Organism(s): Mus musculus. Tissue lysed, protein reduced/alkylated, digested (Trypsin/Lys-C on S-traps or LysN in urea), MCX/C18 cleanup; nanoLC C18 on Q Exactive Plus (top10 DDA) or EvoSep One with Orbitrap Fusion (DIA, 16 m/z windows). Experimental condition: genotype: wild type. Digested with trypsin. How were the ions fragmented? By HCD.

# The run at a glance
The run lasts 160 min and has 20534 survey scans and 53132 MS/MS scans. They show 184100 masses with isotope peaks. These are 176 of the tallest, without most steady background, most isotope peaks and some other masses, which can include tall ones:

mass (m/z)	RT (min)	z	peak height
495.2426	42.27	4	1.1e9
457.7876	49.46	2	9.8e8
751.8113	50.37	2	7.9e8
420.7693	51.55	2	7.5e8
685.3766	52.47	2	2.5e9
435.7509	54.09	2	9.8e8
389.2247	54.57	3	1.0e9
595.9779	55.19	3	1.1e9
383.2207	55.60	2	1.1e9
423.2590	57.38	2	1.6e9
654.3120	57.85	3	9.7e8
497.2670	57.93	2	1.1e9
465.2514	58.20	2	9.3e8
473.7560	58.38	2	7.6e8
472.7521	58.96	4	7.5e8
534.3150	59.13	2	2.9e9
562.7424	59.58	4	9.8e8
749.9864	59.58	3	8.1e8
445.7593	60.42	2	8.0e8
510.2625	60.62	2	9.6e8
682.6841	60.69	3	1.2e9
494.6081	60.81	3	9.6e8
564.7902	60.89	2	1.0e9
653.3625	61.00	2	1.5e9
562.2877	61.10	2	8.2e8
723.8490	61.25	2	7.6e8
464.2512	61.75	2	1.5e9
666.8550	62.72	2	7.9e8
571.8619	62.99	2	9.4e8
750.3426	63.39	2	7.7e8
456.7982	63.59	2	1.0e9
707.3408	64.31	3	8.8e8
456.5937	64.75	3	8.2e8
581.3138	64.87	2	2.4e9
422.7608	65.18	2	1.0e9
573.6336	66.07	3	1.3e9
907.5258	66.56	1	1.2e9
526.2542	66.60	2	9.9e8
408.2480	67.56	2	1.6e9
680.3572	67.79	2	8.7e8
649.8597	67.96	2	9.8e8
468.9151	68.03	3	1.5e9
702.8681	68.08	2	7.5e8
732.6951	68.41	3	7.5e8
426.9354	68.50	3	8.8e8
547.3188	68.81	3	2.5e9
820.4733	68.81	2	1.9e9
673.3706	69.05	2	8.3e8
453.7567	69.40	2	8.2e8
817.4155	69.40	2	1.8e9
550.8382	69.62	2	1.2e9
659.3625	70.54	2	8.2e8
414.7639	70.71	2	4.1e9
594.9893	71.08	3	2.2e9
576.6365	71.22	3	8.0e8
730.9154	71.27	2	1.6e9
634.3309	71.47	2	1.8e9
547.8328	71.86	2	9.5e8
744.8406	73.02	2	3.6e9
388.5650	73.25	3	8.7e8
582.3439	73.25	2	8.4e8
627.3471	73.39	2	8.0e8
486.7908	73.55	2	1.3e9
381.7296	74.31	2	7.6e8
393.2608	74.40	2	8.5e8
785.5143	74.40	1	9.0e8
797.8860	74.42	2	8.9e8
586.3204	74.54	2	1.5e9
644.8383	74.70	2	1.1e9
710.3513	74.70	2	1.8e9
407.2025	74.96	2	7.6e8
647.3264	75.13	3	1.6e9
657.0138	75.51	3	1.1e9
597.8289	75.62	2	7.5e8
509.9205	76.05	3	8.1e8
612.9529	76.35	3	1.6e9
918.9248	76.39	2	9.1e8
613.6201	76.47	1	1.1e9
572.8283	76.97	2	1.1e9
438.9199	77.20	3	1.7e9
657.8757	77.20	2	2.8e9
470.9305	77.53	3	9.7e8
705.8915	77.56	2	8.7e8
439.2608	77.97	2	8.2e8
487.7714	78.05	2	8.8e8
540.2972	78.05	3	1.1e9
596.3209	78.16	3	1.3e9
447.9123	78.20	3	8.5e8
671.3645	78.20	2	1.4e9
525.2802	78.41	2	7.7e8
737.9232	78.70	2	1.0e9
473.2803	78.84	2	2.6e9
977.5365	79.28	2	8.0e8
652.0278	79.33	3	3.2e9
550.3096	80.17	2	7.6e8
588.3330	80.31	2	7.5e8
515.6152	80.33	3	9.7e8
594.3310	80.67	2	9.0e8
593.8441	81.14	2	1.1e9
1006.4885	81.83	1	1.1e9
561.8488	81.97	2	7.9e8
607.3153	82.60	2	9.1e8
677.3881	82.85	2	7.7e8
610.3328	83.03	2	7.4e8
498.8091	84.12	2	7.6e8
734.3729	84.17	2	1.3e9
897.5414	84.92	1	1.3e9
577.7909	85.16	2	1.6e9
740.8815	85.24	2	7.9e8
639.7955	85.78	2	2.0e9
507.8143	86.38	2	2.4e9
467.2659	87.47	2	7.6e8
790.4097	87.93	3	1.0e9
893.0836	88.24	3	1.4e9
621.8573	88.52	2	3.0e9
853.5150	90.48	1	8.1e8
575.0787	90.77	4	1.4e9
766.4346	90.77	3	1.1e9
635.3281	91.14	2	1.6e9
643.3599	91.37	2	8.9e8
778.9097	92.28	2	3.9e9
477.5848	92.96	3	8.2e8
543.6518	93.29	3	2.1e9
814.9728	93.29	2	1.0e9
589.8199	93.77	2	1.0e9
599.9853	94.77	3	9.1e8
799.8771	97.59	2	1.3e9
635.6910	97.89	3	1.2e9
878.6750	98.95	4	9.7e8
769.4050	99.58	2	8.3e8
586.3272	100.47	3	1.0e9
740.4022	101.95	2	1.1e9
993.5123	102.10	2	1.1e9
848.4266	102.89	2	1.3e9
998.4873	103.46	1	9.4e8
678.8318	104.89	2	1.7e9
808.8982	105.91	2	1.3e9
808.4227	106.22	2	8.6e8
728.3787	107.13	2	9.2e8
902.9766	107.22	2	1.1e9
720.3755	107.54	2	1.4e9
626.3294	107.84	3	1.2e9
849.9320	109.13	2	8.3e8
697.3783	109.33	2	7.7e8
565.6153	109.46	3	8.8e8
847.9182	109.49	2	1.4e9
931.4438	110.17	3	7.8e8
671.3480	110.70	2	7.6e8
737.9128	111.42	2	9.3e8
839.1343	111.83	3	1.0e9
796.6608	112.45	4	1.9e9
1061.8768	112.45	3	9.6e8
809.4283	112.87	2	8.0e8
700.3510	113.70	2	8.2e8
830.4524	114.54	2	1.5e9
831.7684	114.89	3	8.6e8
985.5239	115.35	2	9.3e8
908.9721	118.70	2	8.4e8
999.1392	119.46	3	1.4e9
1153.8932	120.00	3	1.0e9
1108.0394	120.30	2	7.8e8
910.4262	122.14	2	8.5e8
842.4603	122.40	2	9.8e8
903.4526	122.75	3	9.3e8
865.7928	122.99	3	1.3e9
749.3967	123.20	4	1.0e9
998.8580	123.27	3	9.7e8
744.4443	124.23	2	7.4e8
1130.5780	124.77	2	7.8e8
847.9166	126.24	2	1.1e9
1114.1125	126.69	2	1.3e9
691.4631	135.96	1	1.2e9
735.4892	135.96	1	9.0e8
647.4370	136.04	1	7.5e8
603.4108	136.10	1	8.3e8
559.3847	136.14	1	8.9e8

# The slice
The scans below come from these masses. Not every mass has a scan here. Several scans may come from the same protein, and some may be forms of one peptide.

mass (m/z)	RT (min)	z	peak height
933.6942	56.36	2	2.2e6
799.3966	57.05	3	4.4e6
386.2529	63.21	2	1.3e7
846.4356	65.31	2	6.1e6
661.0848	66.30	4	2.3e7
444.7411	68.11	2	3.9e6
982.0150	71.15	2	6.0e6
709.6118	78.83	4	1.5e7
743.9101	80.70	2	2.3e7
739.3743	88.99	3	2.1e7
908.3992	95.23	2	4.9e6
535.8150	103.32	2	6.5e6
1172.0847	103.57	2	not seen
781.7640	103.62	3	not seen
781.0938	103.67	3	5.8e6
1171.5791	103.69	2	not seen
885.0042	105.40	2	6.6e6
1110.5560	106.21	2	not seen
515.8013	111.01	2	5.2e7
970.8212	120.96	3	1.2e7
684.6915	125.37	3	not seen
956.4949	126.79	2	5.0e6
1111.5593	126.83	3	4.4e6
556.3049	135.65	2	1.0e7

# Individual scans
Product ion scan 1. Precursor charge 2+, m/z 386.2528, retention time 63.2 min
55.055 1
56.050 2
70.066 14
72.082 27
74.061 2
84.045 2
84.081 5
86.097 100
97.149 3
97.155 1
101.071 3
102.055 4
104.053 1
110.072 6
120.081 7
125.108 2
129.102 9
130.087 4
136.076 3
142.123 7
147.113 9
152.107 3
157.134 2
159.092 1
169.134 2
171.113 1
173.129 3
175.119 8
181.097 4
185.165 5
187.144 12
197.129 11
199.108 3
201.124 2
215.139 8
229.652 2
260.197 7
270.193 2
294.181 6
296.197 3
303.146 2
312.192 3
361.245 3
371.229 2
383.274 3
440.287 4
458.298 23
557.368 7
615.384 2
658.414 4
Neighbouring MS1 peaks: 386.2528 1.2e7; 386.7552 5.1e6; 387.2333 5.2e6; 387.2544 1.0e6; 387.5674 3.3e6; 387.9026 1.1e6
Proposed sequence: LTVPTLK
Assignment confidence: 0.99
Runners-up: -
Peak assignments:
- 147.113: y1
- 260.197: y2
- 361.245: y3
- 458.298: y4
- 229.652: y4++
- 557.368: y5
- 658.414: y6
- 215.139: b2
- 129.102: y1-H2O
- 130.087: y1-NH3
- 440.287: y4-H2O
- 197.129: b2-H2O
- 296.197: b3-H2O
- 187.144: a2
- 171.113: internal-PT-CO
- 173.129: internal-TV-CO
- 181.097: internal-PT-H2O
- 199.108: internal-PT
- 201.124: internal-TV
- 294.181: internal-PTL-H2O
- 312.192: internal-PTL
- 70.066: immonium P
- 72.082: immonium V
- 74.061: immonium T
- 84.081: immonium K-NH3
- 86.097: immonium L/I

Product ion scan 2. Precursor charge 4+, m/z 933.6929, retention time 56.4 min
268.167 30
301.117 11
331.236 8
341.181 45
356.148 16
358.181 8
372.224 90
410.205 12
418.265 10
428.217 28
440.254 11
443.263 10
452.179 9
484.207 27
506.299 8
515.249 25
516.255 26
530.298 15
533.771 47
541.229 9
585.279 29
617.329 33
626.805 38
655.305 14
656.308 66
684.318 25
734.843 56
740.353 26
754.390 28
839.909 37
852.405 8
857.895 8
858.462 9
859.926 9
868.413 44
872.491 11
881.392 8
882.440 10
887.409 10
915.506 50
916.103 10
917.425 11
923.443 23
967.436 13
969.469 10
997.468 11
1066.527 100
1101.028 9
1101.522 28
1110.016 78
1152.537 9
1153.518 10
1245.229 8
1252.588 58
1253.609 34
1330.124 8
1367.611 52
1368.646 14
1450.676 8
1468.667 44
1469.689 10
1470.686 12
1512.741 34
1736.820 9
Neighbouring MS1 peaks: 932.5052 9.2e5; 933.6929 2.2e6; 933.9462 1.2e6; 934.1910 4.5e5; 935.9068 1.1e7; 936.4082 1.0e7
Proposed sequence: VSVNGEQNSASPDKVPEEQGPLTN(deam)GEPSQHSSAPQK via the M+1 peak
Assignment confidence: 0.90
Runners-up: -
Peak assignments:
- 372.224: y3
- 443.263: y4
- 530.298: y5
- 617.329: y6
- 754.390: y7
- 882.440: y8
- 969.469: y9
- 1066.527: y10
- 533.771: y10++
- 1252.588: y12
- 626.805: y12++
- 1367.611: y13
- 684.318: y13++
- 1468.667: y14
- 734.843: y14++
- 839.909: y16++
- 868.413: y17++
- 1110.016: y21++
- 740.353: y21+++
- 1512.741: b15
- 1450.676: y14-H2O
- 923.443: y18-H2O++
- 1101.028: y21-H2O++
- 1101.522: y21-NH3++
- 268.167: b3-H2O
- 1152.537: b12-H2O
- 1153.518: b12-NH3
- 301.117: internal-NGE
- 341.181: internal-PDK
- 356.148: internal-PEE
- 428.217: internal-SPDK
- 440.254: internal-PDKV
- 484.207: internal-PEEQ
- 541.229: internal-PEEQG

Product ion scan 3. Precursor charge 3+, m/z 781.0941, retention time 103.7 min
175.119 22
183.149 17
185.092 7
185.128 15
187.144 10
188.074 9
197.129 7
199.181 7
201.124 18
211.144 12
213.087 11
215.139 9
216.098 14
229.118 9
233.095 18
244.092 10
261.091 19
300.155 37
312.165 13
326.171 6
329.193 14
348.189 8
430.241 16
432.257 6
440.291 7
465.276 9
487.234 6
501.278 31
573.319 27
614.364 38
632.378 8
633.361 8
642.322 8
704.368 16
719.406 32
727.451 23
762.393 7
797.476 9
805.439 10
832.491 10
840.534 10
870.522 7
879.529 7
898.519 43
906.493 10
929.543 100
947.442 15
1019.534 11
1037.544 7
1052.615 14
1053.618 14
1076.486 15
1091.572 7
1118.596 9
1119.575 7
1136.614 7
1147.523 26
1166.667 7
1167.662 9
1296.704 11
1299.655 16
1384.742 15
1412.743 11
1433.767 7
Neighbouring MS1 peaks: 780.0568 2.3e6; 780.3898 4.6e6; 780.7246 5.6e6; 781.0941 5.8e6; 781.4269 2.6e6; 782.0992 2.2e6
Proposed sequence: TPGYRPLLPSC(cam)GLPLSTVSAVR
Assignment confidence: 0.90
Runners-up: -
Peak assignments:
- 175.119: y1
- 432.257: y4
- 632.378: y6
- 719.406: y7
- 832.491: y8
- 929.543: y9
- 465.276: y9++
- 898.519: b8
- 1299.655: b12
- 1412.743: b13
- 614.364: y6-H2O
- 870.522: a8
- 1384.742: a13

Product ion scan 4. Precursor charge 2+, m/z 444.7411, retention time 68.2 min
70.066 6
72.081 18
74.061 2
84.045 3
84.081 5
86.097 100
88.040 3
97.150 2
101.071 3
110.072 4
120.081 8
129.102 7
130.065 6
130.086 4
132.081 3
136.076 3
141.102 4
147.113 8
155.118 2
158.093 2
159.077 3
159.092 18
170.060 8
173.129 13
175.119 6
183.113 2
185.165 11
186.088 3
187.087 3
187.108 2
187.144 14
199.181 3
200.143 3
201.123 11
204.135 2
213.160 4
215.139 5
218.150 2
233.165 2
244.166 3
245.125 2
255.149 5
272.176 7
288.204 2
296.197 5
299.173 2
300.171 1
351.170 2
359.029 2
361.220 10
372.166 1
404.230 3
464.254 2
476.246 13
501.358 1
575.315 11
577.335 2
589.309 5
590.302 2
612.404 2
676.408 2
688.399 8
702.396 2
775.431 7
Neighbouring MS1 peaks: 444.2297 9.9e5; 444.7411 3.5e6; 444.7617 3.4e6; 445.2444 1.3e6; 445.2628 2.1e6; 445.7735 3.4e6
Proposed sequence: WLGQWAK
Assignment confidence: 0.99
Runners-up: -
Peak assignments:
- 147.113: y1
- 218.150: y2
- 404.230: y3
- 589.309: y5
- 702.396: y6
- 300.171: b2
- 129.102: y1-H2O
- 130.086: y1-NH3
- 201.123: y2-NH3
- 272.176: a2
- 299.173: internal-LGQ
- 372.166: internal-GQW
- 84.045: immonium Q-NH3
- 84.081: immonium K-NH3
- 86.097: immonium L/I
- 101.071: immonium Q
- 159.092: immonium W
Likely co-fragmented peptide: LSLVDVSR/2 at m/z 444.76, with y1 175.119, y3 361.220, y4 476.246, y5 575.315, y6 688.399, y7 775.431

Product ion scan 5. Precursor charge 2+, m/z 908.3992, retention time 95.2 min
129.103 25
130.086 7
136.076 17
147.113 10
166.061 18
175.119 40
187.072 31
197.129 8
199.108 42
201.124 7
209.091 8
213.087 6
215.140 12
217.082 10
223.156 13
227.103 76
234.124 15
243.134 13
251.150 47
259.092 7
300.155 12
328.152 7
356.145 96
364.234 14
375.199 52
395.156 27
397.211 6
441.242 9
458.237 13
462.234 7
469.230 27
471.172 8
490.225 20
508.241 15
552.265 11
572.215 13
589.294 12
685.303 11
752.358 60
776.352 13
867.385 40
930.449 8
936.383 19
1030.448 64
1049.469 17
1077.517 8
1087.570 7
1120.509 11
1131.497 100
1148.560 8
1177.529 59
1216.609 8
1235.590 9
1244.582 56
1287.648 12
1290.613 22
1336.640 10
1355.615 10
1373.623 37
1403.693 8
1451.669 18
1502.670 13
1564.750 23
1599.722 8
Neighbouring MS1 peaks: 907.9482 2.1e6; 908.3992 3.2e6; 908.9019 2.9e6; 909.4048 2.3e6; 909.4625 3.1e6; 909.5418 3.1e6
Proposed sequence: TDPEELTYDYVDAER
Assignment confidence: 0.99
Runners-up: -
Peak assignments:
- 175.119: y1
- 375.199: y3
- 490.225: y4
- 589.294: y5
- 752.358: y6
- 867.385: y7
- 1030.448: y8
- 1131.497: y9
- 1244.582: y10
- 1373.623: y11
- 1502.670: y12
- 1599.722: y13
- 217.082: b2
- 572.215: b5
- 685.303: b6
- 1355.615: y11-H2O
- 356.145: internal-PEE
- 469.230: internal-PEEL
- 471.172: internal-DPEE
- 136.076: immonium Y

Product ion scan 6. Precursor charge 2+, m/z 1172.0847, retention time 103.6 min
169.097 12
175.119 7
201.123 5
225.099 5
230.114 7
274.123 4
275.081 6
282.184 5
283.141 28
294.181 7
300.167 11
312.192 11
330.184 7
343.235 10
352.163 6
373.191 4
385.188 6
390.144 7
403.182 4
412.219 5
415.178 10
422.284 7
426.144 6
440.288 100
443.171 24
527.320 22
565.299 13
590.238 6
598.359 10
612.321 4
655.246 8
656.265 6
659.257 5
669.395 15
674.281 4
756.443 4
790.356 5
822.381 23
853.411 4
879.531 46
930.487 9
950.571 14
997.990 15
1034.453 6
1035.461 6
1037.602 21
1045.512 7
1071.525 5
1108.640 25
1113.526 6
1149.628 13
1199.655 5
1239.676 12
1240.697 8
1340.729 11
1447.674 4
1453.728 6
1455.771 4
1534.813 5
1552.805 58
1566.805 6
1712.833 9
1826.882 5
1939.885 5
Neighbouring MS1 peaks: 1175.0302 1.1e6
Proposed sequence: ISFPANC(cam)PDTMASAPIAASPPVK via the M+1 peak
Assignment confidence: 0.99
Runners-up: -
Peak assignments:
- 343.235: y3
- 440.288: y4
- 527.320: y5
- 598.359: y6
- 669.395: y7
- 879.531: y9
- 950.571: y10
- 1037.602: y11
- 1108.640: y12
- 1239.676: y13
- 1340.729: y14
- 1552.805: y16
- 1712.833: y17
- 1826.882: y18
- 997.990: y20++
- 1071.525: y21++
- 201.123: b2
- 790.356: b7
- 330.184: b3-H2O
- 612.321: b6-H2O
- 169.097: internal-PA
- 230.114: internal-ASA
- 275.081: internal-NC(cam)
- 282.184: internal-API
- 283.141: internal-PAN
- 294.181: internal-PPV
- 443.171: internal-PANC(cam)

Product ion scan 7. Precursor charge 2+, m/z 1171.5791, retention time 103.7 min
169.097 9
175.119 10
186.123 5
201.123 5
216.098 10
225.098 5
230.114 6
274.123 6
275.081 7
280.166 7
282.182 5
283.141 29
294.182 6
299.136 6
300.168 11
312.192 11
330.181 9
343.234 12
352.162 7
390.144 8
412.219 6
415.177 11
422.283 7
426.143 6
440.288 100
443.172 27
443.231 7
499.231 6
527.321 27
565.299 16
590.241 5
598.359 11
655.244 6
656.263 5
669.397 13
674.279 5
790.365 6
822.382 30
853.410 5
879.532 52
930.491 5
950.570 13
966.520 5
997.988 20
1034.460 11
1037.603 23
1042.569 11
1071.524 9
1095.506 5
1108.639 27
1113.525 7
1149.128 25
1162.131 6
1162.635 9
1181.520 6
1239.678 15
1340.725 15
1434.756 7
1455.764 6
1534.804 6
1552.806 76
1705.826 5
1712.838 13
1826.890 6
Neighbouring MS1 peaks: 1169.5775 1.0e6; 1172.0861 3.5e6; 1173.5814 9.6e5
Proposed sequence: ISFPANC(cam)PDTMASAPIAASPPVK
Assignment confidence: 0.99
Runners-up: -
Peak assignments:
- 343.234: y3
- 440.288: y4
- 527.321: y5
- 598.359: y6
- 669.397: y7
- 879.532: y9
- 950.570: y10
- 1037.603: y11
- 1108.639: y12
- 1239.678: y13
- 1340.725: y14
- 1455.764: y15
- 1552.806: y16
- 1712.838: y17
- 1826.890: y18
- 997.988: y20++
- 1071.524: y21++
- 201.123: b2
- 790.365: b7
- 1534.804: y16-H2O
- 330.181: b3-H2O
- 169.097: internal-PA
- 230.114: internal-ASA
- 275.081: internal-NC(cam)
- 282.182: internal-API
- 283.141: internal-PAN
- 294.182: internal-PPV
- 443.172: internal-PANC(cam)

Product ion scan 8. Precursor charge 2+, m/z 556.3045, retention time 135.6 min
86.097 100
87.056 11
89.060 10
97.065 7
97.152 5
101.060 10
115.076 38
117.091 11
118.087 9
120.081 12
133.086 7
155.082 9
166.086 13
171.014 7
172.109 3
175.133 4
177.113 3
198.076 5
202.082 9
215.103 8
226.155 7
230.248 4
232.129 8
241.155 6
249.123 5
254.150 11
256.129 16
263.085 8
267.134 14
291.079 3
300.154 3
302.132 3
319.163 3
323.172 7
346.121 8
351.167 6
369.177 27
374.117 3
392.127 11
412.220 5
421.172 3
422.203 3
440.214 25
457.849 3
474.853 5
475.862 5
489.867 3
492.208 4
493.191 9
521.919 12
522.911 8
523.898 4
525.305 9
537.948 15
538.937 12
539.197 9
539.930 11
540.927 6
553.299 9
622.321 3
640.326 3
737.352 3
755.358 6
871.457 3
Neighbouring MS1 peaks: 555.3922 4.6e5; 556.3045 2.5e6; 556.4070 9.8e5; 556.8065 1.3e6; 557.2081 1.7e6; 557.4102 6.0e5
Proposed sequence: (fo)-VLPGVDALSNV
Assignment confidence: 0.40
Runners-up: -
Peak assignments:
- 118.087: y1
- 232.129: y2
- 319.163: y3
- 871.457: y9
- 241.155: b2
- 215.103: y2-NH3
- 302.132: y3-NH3
- 254.150: internal-PGV
- 300.154: internal-DAL
- 369.177: internal-PGVD
- 440.214: internal-PGVDA
- 553.299: internal-PGVDAL
- 86.097: immonium L/I
- 87.056: immonium N

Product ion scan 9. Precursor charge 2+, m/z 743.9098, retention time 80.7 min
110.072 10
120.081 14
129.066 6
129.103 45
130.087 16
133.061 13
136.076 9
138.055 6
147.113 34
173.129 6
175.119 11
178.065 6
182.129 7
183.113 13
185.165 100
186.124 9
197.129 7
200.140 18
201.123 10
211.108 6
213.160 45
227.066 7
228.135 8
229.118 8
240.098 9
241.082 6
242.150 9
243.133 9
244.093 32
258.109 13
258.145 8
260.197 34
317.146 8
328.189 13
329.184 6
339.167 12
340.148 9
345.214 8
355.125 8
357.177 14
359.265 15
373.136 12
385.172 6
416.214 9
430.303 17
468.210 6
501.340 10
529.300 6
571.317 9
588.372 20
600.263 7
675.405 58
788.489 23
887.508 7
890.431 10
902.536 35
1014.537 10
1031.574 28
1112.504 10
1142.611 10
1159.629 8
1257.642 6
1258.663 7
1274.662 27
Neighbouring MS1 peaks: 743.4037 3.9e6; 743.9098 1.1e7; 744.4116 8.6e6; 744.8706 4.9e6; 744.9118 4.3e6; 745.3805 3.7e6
Proposed sequence: VLDQENLSSAAVLK
Assignment confidence: 0.99
Runners-up: -
Peak assignments:
- 147.113: y1
- 260.197: y2
- 359.265: y3
- 430.303: y4
- 501.340: y5
- 588.372: y6
- 675.405: y7
- 788.489: y8
- 902.536: y9
- 1031.574: y10
- 1159.629: y11
- 1274.662: y12
- 213.160: b2
- 328.189: b3
- 129.103: y1-H2O
- 130.087: y1-NH3
- 1142.611: y11-NH3
- 571.317: y11-H2O++
- 1257.642: y12-NH3
- 185.165: a2
- 173.129: internal-LS-CO
- 183.113: internal-LS-H2O
- 200.140: internal-NL-CO
- 201.123: internal-LS
- 228.135: internal-NL
- 229.118: internal-LD
- 240.098: internal-QE-H2O
- 242.150: internal-AAV
- 244.093: internal-DQ
- 258.109: internal-QE
- 317.146: internal-SSAA
- 329.184: internal-SAAV
- 355.125: internal-DQE-H2O
- 357.177: internal-LDQ
- 373.136: internal-DQE

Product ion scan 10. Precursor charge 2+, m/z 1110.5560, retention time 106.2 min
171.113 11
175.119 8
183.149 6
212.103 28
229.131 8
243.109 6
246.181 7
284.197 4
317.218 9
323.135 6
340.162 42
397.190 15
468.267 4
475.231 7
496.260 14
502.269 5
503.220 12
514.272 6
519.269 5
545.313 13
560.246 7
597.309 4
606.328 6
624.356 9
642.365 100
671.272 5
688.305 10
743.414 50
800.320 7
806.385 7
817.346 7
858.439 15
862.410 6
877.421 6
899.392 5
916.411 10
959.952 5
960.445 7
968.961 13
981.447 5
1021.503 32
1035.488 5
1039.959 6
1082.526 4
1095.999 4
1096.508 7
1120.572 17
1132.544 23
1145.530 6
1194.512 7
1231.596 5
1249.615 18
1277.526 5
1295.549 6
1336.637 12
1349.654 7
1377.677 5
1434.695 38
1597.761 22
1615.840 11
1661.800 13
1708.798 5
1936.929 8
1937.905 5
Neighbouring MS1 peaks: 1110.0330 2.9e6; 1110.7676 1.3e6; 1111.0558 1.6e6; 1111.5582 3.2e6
Proposed sequence: GLLPNQYGQEVYDTPPMAVK
Assignment confidence: 0.99
Runners-up: -
Peak assignments:
- 246.181: y2
- 317.218: y3
- 545.313: y5
- 642.365: y6
- 743.414: y7
- 858.439: y8
- 1021.503: y9
- 1120.572: y10
- 1249.615: y11
- 1377.677: y12
- 1434.695: y13
- 1597.761: y14
- 1936.929: y17
- 968.961: y17++
- 171.113: b2
- 284.197: b3
- 1231.596: y11-H2O
- 1708.798: y15-NH3
- 959.952: y17-H2O++
- 960.445: y17-NH3++
- 606.328: b6-NH3
- 1082.526: b10-H2O
- 212.103: internal-PN
- 243.109: internal-NQ
- 340.162: internal-PNQ
- 397.190: internal-PPMA
- 496.260: internal-PPMAV
- 560.246: internal-PNQYG
- 688.305: internal-PNQYGQ

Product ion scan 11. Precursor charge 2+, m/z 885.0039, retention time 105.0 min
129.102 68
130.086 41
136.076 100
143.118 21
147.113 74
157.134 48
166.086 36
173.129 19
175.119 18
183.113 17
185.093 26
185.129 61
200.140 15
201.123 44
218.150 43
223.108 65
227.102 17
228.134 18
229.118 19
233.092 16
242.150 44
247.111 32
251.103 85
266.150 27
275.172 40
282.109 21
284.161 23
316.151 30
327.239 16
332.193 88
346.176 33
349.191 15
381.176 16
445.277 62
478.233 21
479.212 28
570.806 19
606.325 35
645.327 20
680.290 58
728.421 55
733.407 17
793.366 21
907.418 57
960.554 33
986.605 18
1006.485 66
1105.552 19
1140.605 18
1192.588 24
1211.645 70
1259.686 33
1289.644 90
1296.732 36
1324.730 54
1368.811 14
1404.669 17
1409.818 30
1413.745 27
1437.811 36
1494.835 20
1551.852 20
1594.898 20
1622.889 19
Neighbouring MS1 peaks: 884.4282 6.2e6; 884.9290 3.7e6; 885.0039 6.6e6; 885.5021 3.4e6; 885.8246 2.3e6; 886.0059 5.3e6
Proposed sequence: ALESPERPFLAILGGAK
Assignment confidence: 0.99
Runners-up: -
Peak assignments:
- 147.113: y1
- 218.150: y2
- 275.172: y3
- 332.193: y4
- 445.277: y5
- 986.605: y10
- 1368.811: y13
- 728.421: y14++
- 185.129: b2
- 1140.605: b10
- 570.806: b10++
- 1211.645: b11
- 606.325: b11++
- 1324.730: b12
- 1437.811: b13
- 1494.835: b14
- 1551.852: b15
- 1622.889: b16
- 129.102: y1-H2O
- 130.086: y1-NH3
- 200.140: y2-H2O
- 201.123: y2-NH3
- 157.134: a2
- 1296.732: a12
- 1409.818: a13
- 1594.898: a16
- 228.134: internal-LGG

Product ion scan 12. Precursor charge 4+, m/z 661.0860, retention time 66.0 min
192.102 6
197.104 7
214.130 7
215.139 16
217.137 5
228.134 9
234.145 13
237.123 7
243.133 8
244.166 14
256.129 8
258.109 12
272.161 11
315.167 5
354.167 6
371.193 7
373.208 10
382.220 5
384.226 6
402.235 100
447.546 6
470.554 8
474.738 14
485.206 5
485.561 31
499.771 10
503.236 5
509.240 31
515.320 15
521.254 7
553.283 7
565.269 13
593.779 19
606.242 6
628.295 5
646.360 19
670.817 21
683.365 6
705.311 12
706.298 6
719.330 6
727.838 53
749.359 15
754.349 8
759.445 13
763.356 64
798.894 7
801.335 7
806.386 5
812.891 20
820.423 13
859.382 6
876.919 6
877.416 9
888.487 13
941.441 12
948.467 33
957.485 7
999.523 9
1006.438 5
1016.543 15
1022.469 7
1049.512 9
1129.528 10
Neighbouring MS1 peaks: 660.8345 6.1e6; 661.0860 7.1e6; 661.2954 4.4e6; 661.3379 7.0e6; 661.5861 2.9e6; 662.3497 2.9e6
Proposed sequence: GRPAPGFHHGDGPGNAVQEIMIPASK via the M+1 peak
Assignment confidence: 0.90
Runners-up: -
Peak assignments:
- 234.145: y2
- 402.235: y4
- 515.320: y5
- 646.360: y6
- 759.445: y7
- 888.487: y8
- 1016.543: y9
- 214.130: b2
- 382.220: b4
- 683.365: b7
- 820.423: b8
- 957.485: b9
- 1129.528: b11
- 565.269: b11++
- 593.779: b12++
- 670.817: b14++
- 447.546: b14+++
- 727.838: b15++
- 485.561: b15+++
- 763.356: b16++
- 509.240: b16+++
- 812.891: b17++
- 876.919: b18++
- 941.441: b19++
- 384.226: y4-H2O
- 315.167: y6-NH3++
- 999.523: y9-NH3
- 499.771: y9-H2O++
- 197.104: b2-NH3
- 719.330: b15-NH3++
- 754.349: b16-H2O++
- 215.139: internal-EI-CO
- 228.134: internal-VQ
- 243.133: internal-EI
- 256.129: internal-PAS
- 258.109: internal-QE
- 371.193: internal-QEI
- 877.416: b18++ isotope

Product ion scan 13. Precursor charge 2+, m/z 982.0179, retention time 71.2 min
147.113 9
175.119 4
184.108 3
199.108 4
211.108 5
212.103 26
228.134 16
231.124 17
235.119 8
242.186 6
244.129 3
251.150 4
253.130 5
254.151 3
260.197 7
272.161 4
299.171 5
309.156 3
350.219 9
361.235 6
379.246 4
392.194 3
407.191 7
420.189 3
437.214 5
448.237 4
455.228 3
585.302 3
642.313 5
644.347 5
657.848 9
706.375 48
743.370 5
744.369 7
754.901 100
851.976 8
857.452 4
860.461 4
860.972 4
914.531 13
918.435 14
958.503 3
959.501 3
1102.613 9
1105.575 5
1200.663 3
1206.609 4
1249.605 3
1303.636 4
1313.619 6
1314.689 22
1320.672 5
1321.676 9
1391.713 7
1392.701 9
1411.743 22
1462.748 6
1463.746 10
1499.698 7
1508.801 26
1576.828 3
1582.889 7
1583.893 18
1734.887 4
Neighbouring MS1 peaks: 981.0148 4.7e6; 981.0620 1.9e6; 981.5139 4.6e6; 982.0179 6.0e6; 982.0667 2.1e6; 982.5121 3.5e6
Proposed sequence: AATPNPPPDSTPVNSASVLK
Assignment confidence: 0.90
Runners-up: -
Peak assignments:
- 147.113: y1
- 260.197: y2
- 914.531: y9
- 1102.613: y11
- 1314.689: y13
- 657.848: y13++
- 1411.743: y14
- 706.375: y14++
- 1508.801: y15
- 754.901: y15++
- 244.129: b3
- 455.228: b5
- 242.186: y2-H2O
- 437.214: b5-H2O
- 184.108: internal-PN-CO
- 199.108: internal-TP
- 212.103: internal-PN
- 309.156: internal-PNP
- 407.191: internal-PPPD
Likely co-fragmented peptide: VQASLAANTFTITGHAETK/2 at m/z 980.51, with b2 228.134, b3 299.171, y4 448.237, y5 585.302, y7 743.370

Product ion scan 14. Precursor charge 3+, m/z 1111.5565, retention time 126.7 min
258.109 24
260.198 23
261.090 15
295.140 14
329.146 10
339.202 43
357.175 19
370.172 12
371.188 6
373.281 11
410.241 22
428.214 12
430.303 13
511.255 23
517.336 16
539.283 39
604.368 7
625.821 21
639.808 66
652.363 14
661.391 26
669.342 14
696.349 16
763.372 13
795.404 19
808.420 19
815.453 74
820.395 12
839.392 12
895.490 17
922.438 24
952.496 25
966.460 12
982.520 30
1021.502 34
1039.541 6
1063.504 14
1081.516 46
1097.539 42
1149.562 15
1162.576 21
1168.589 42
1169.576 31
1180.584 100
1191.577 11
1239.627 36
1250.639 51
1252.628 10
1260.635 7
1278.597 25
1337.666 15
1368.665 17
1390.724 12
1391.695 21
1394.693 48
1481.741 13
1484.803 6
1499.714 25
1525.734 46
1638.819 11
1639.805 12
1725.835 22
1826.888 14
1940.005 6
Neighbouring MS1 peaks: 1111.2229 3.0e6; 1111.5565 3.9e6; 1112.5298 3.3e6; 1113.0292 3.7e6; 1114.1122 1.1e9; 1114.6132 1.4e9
Proposed sequence: SPQGPGGGGINVQEILTSIMGSPNSHPSEELLK via the M+2 peak
Assignment confidence: 0.90
Runners-up: -
Peak assignments:
- 260.198: y2
- 373.281: y3
- 815.453: y7
- 952.496: y8
- 1039.541: y9
- 1250.639: y11
- 625.821: y11++
- 1337.666: y12
- 669.342: y12++
- 1394.693: y13
- 1525.734: y14
- 763.372: y14++
- 1638.819: y15
- 1725.835: y16
- 1826.888: y17
- 1940.005: y18
- 370.172: b4
- 922.438: b11
- 1021.502: b12
- 1149.562: b13
- 1278.597: b14
- 1391.695: b15
- 295.140: b3-H2O
- 357.175: internal-VQE

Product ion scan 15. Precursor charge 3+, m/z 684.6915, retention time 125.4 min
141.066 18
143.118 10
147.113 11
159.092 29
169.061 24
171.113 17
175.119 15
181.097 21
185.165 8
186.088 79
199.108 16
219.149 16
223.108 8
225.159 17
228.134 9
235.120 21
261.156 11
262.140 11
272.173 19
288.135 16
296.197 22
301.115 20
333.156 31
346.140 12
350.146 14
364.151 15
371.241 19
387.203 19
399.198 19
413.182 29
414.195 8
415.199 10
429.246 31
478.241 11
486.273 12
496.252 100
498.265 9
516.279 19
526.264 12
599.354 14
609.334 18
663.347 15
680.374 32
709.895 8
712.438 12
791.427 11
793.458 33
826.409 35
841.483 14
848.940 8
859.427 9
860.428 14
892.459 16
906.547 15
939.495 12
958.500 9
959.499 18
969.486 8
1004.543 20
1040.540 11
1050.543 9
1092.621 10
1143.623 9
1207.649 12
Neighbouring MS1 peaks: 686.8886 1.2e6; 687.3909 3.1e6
Proposed sequence: ANFVANDLDWLLALPHDK
Assignment confidence: 0.99
Runners-up: -
Peak assignments:
- 147.113: y1
- 262.140: y2
- 399.198: y3
- 496.252: y4
- 609.334: y5
- 680.374: y6
- 793.458: y7
- 906.547: y8
- 1092.621: y9
- 1207.649: y10
- 186.088: b2
- 333.156: b3
- 478.241: y4-H2O
- 663.347: y6-NH3
- 169.061: b2-NH3
- 415.199: b4-NH3
- 301.115: internal-AND
- 350.146: internal-PHD
- 414.195: internal-ANDL
- 159.092: immonium W

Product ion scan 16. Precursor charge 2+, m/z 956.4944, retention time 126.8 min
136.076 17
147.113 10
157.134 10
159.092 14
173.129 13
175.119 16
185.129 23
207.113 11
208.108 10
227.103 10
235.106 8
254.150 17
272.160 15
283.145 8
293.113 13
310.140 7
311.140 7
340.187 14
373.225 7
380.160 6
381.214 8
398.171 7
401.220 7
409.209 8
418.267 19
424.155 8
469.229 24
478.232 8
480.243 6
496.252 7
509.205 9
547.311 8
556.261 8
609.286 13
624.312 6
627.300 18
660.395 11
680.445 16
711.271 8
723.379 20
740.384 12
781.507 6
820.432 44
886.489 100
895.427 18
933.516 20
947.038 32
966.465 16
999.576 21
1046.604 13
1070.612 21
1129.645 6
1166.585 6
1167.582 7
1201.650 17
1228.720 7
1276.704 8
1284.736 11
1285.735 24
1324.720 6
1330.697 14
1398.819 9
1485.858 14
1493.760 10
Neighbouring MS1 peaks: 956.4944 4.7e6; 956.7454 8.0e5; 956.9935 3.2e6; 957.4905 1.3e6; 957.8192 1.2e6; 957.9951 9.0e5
Proposed sequence: LASFYEMAIPELESAIK
Assignment confidence: 0.99
Runners-up: -
Peak assignments:
- 147.113: y1
- 418.267: y4
- 547.311: y5
- 660.395: y6
- 886.489: y8
- 999.576: y9
- 1070.612: y10
- 1201.650: y11
- 1330.697: y12
- 1493.760: y13
- 185.129: b2
- 272.160: b3
- 254.150: b3-H2O
- 401.220: b4-H2O
- 157.134: a2
- 340.187: internal-IPE
- 380.160: internal-SFY-H2O
- 398.171: internal-SFY
- 424.155: internal-YEM
- 469.229: internal-PELE
- 556.261: internal-PELES
- 627.300: internal-PELESA
- 136.076: immonium Y

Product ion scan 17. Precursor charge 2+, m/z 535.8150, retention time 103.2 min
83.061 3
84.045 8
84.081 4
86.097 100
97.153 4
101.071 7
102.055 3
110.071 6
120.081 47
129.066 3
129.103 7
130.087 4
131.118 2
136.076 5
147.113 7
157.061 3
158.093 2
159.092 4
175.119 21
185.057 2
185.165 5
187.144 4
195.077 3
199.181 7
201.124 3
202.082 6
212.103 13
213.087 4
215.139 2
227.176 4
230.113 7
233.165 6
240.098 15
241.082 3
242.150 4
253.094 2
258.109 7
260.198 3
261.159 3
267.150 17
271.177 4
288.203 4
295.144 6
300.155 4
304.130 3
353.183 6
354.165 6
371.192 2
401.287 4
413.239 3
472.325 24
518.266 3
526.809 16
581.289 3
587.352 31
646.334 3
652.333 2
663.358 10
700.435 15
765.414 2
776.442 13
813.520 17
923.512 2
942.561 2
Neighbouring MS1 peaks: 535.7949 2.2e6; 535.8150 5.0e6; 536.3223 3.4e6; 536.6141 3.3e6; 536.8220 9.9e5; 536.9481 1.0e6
Proposed sequence: QELLDALIR
Assignment confidence: 0.99
Runners-up: -
Peak assignments:
- 175.119: y1
- 288.203: y2
- 401.287: y3
- 472.325: y4
- 587.352: y5
- 700.435: y6
- 813.520: y7
- 942.561: y8
- 258.109: b2
- 371.192: b3
- 158.093: y1-NH3
- 271.177: y2-NH3
- 240.098: b2-H2O
- 241.082: b2-NH3
- 353.183: b3-H2O
- 354.165: b3-NH3
- 581.289: b5-H2O
- 652.333: b6-H2O
- 765.414: b7-H2O
- 101.071: a1
- 230.113: a2
- 526.809: precursor-H2O++
- 199.181: internal-LL-CO
- 227.176: internal-LL
- 300.155: internal-LDA
- 413.239: internal-LLDA
- 84.045: immonium E-H2O
- 86.097: immonium L/I
- 102.055: immonium E

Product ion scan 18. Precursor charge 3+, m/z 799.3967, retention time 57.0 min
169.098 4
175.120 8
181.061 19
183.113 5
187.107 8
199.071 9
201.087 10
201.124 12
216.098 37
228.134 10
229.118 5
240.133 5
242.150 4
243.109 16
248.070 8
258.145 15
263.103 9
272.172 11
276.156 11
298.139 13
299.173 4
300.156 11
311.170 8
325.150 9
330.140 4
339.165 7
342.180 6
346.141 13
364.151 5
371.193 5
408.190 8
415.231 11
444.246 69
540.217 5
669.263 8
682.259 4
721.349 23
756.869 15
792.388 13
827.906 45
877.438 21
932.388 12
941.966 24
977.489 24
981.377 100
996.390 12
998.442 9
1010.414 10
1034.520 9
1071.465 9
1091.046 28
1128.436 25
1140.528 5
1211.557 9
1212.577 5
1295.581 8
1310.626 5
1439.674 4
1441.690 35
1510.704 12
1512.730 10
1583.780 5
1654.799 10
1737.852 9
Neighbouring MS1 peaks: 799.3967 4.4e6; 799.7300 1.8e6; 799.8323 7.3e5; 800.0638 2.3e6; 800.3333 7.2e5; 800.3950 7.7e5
Proposed sequence: SQGGLAEVAAAPADREEATQPAEK
Assignment confidence: 0.90
Runners-up: -
Peak assignments:
- 276.156: y2
- 444.246: y4
- 1441.690: y13
- 721.349: y13++
- 1512.730: y14
- 756.869: y14++
- 1583.780: y15
- 792.388: y15++
- 1654.799: y16
- 827.906: y16++
- 877.438: y17++
- 941.966: y18++
- 977.489: y19++
- 1091.046: y22++
- 216.098: b2
- 330.140: b4
- 258.145: y2-H2O
- 199.071: b2-NH3
- 1034.520: b12-H2O
- 169.098: internal-AP
- 201.087: internal-AE
- 201.124: internal-EV-CO
- 228.134: internal-GGL
- 229.118: internal-EV
- 240.133: internal-AAP
- 242.150: internal-GLA
- 243.109: internal-QGG
- 298.139: internal-PAE
- 299.173: internal-GGLA
- 300.156: internal-AEV
- 311.170: internal-AAAP
- 371.193: internal-GLAE

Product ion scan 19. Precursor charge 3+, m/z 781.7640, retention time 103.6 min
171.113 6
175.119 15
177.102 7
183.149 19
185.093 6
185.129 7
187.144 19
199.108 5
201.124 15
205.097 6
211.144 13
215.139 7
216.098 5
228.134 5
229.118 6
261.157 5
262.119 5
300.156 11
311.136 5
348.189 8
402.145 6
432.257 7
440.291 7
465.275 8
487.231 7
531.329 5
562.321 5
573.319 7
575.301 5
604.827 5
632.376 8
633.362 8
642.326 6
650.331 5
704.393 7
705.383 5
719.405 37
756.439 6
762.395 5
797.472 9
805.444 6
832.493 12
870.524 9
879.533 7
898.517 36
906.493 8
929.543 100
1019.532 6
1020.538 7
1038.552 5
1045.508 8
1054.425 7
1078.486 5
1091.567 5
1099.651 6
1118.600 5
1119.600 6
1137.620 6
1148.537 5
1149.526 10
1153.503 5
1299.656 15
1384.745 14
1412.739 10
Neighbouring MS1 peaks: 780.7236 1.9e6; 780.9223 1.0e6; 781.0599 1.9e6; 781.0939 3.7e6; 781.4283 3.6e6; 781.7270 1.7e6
Proposed sequence: TPGYRPLLPSC(cam)GLPLSTVSAVR via the M+2 peak
Assignment confidence: 0.99
Runners-up: -
Peak assignments:
- 175.119: y1
- 432.257: y4
- 531.329: y5
- 632.376: y6
- 719.405: y7
- 832.493: y8
- 929.543: y9
- 465.275: y9++
- 1099.651: y11
- 199.108: b2
- 575.301: b5
- 898.517: b8
- 1299.656: b12
- 650.331: b12++
- 1412.739: b13
- 171.113: a2
- 228.134: a3
- 870.524: a8
- 1384.745: a13
- 183.149: internal-PL-CO
- 185.093: internal-PS
- 201.124: internal-LS
- 211.144: internal-PL
- 402.145: internal-PSC(cam)G

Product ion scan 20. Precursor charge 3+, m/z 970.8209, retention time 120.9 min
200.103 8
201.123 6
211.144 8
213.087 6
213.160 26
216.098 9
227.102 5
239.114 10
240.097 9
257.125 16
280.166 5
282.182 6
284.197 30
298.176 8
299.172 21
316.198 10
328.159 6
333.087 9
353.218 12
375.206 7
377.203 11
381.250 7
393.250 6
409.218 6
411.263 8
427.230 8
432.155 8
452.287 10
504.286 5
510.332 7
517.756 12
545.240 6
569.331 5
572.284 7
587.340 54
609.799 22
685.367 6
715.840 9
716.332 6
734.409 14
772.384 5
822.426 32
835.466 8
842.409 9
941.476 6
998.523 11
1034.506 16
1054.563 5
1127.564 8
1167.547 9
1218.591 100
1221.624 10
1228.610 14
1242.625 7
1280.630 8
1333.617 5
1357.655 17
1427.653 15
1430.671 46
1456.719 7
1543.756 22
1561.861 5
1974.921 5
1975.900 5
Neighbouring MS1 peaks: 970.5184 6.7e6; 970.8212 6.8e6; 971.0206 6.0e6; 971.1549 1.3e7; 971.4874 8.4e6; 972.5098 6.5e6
Proposed sequence: VAQQPLSLVGC(cam)DVLPDPSPDHLYSFR
Assignment confidence: 0.90
Runners-up: -
Peak assignments:
- 409.218: y3
- 572.284: y4
- 685.367: y5
- 822.426: y6
- 1034.506: y8
- 517.756: y8++
- 1218.591: y10
- 609.799: y10++
- 1333.617: y11
- 1430.671: y12
- 715.840: y12++
- 1543.756: y13
- 772.384: y13++
- 1242.625: y22++
- 299.172: b3
- 427.230: b4
- 200.103: internal-AQ
- 201.123: internal-LS
- 211.144: internal-PL
- 213.087: internal-PD
- 257.125: internal-QQ
- 280.166: internal-PLS-H2O
- 298.176: internal-PLS
- 328.159: internal-AQQ
- 333.087: internal-GC(cam)D
- 411.263: internal-PLSL
- 432.155: internal-VGC(cam)D
- 510.332: internal-PLSLV
Likely co-fragmented peptide: VLALSVETEYTFPLTEK/2 at m/z 970.52, with b2 213.160, b3 284.197, y3 377.203, y5 587.340, y6 734.409, y8 998.523, y9 1127.564, y10 1228.610, y11 1357.655, y12 1456.719

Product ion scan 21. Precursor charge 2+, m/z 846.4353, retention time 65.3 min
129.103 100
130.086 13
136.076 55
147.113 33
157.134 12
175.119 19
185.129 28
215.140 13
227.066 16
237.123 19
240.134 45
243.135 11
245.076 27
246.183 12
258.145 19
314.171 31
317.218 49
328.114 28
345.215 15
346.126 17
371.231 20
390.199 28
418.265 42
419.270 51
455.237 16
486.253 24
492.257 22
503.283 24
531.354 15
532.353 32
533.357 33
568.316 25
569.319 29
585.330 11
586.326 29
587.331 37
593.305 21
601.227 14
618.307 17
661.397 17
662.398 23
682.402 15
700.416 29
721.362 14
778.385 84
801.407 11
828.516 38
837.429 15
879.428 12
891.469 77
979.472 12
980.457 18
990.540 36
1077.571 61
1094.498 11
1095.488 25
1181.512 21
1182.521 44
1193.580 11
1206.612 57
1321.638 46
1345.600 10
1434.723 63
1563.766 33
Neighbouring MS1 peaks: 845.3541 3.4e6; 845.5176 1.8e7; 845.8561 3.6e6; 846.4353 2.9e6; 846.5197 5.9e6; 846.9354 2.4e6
Proposed sequence: KELDESVLGQTGPYR
Assignment confidence: 0.99
Runners-up: -
Peak assignments:
- 175.119: y1
- 492.257: y4
- 593.305: y5
- 721.362: y6
- 778.385: y7
- 891.469: y8
- 990.540: y9
- 1077.571: y10
- 1206.612: y11
- 1321.638: y12
- 1434.723: y13
- 1563.766: y14
- 258.145: b2
- 371.231: b3
- 486.253: b4
- 801.407: b7
- 240.134: b2-H2O
- 837.429: precursor-H2O++
- 136.076: immonium Y

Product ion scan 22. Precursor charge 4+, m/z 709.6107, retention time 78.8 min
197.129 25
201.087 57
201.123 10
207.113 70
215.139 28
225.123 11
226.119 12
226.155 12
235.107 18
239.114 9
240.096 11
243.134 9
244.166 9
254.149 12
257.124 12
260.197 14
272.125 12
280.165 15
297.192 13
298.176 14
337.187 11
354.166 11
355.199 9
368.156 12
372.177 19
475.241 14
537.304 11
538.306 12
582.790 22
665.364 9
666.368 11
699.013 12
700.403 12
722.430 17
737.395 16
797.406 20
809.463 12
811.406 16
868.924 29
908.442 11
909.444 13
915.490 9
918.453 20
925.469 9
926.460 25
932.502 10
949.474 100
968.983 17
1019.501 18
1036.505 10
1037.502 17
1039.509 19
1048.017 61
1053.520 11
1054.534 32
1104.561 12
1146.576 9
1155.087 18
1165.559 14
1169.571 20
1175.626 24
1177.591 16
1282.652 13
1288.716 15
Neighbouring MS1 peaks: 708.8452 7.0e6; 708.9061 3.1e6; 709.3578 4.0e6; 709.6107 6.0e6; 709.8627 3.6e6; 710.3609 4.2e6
Proposed sequence: AEAGPVTLGTTVDTTHLDNMSPRPQPK via the M+2 peak
Assignment confidence: 0.99
Runners-up: -
Peak assignments:
- 244.166: y2
- 722.430: y6
- 809.463: y7
- 1054.534: y9
- 1169.571: y10
- 1282.652: y11
- 811.406: y14++
- 868.924: y15++
- 918.453: y16++
- 968.983: y17++
- 1019.501: y18++
- 1048.017: y19++
- 699.013: y19+++
- 1104.561: y20++
- 1155.087: y21++
- 201.087: b2
- 272.125: b3
- 226.155: y2-H2O
- 355.199: y3-NH3
- 909.444: y16-H2O++
- 1039.509: y19-NH3++
- 1146.576: y21-NH3++
- 226.119: internal-AGP
- 254.149: internal-GPV
- 280.165: internal-PVT-H2O
- 298.176: internal-PVT

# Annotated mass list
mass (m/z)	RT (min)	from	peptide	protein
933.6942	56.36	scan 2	VSVNGEQNSASPDKVPEEQGPLTN(deam)GEPSQHSSAPQK via the M+1 peak	Afap1l2
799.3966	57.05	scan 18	SQGGLAEVAAAPADREEATQPAEK	Cux1
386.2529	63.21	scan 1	LTVPTLK	Xrcc6
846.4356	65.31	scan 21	KELDESVLGQTGPYR	Timm44
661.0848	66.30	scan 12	GRPAPGFHHGDGPGNAVQEIMIPASK via the M+1 peak	Fubp1
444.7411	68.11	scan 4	WLGQWAK	Afap1l2
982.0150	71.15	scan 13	AATPNPPPDSTPVNSASVLK	Afap1l2
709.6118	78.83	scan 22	AEAGPVTLGTTVDTTHLDNMSPRPQPK via the M+2 peak	Afap1l2
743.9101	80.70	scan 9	VLDQENLSSAAVLK	Afap1l2
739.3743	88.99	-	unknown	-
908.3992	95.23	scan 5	TDPEELTYDYVDAER	Afap1l2
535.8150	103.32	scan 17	QELLDALIR	Xrcc6
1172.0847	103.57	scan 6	ISFPANC(cam)PDTMASAPIAASPPVK via the M+1 peak	Afap1l2
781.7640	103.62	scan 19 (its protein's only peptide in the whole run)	TPGYRPLLPSC(cam)GLPLSTVSAVR via the M+2 peak	Scmh1 (rests on one peptide)
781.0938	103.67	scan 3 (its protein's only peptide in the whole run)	TPGYRPLLPSC(cam)GLPLSTVSAVR	Scmh1 (rests on one peptide)
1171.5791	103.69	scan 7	ISFPANC(cam)PDTMASAPIAASPPVK	Afap1l2
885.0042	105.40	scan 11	ALESPERPFLAILGGAK	Pgk1
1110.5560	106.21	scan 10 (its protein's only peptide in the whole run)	GLLPNQYGQEVYDTPPMAVK	Bcar1 (rests on one peptide)
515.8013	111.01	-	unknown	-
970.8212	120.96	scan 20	VAQQPLSLVGC(cam)DVLPDPSPDHLYSFR	Afap1l2
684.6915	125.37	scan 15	ANFVANDLDWLLALPHDK	Ascc2
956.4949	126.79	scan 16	LASFYEMAIPELESAIK	Ascc2
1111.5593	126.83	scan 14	SPQGPGGGGINVQEILTSIMGSPNSHPSEELLK via the M+2 peak	Ppp1r10
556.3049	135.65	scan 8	(fo)-VLPGVDALSNV (only a guess)	Pgk1, if the peptide is right

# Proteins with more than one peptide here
- Scans 1 and 17: 2 peptides of X-ray repair cross-complementing protein 6 (Xrcc6, P23475). These scans cover residues 574-580 and 595-603 of its 608 residues.
- Scans 2, 4, 5, 6, 7, 9, 13, 20 and 22: 8 peptides of Actin filament-associated protein 1-like 2 (Afap1l2, Q5DTU0). These scans cover residues 20-33, 60-95, 187-193, 391-416, 450-464, 627-649 and 752-798 of its 825 residues.
- Scans 15 and 16: 2 peptides of Activating signal cointegrator 1 complex subunit 2 (Ascc2, Q91WR3). These scans cover residues 59-76 and 279-295 of its 749 residues.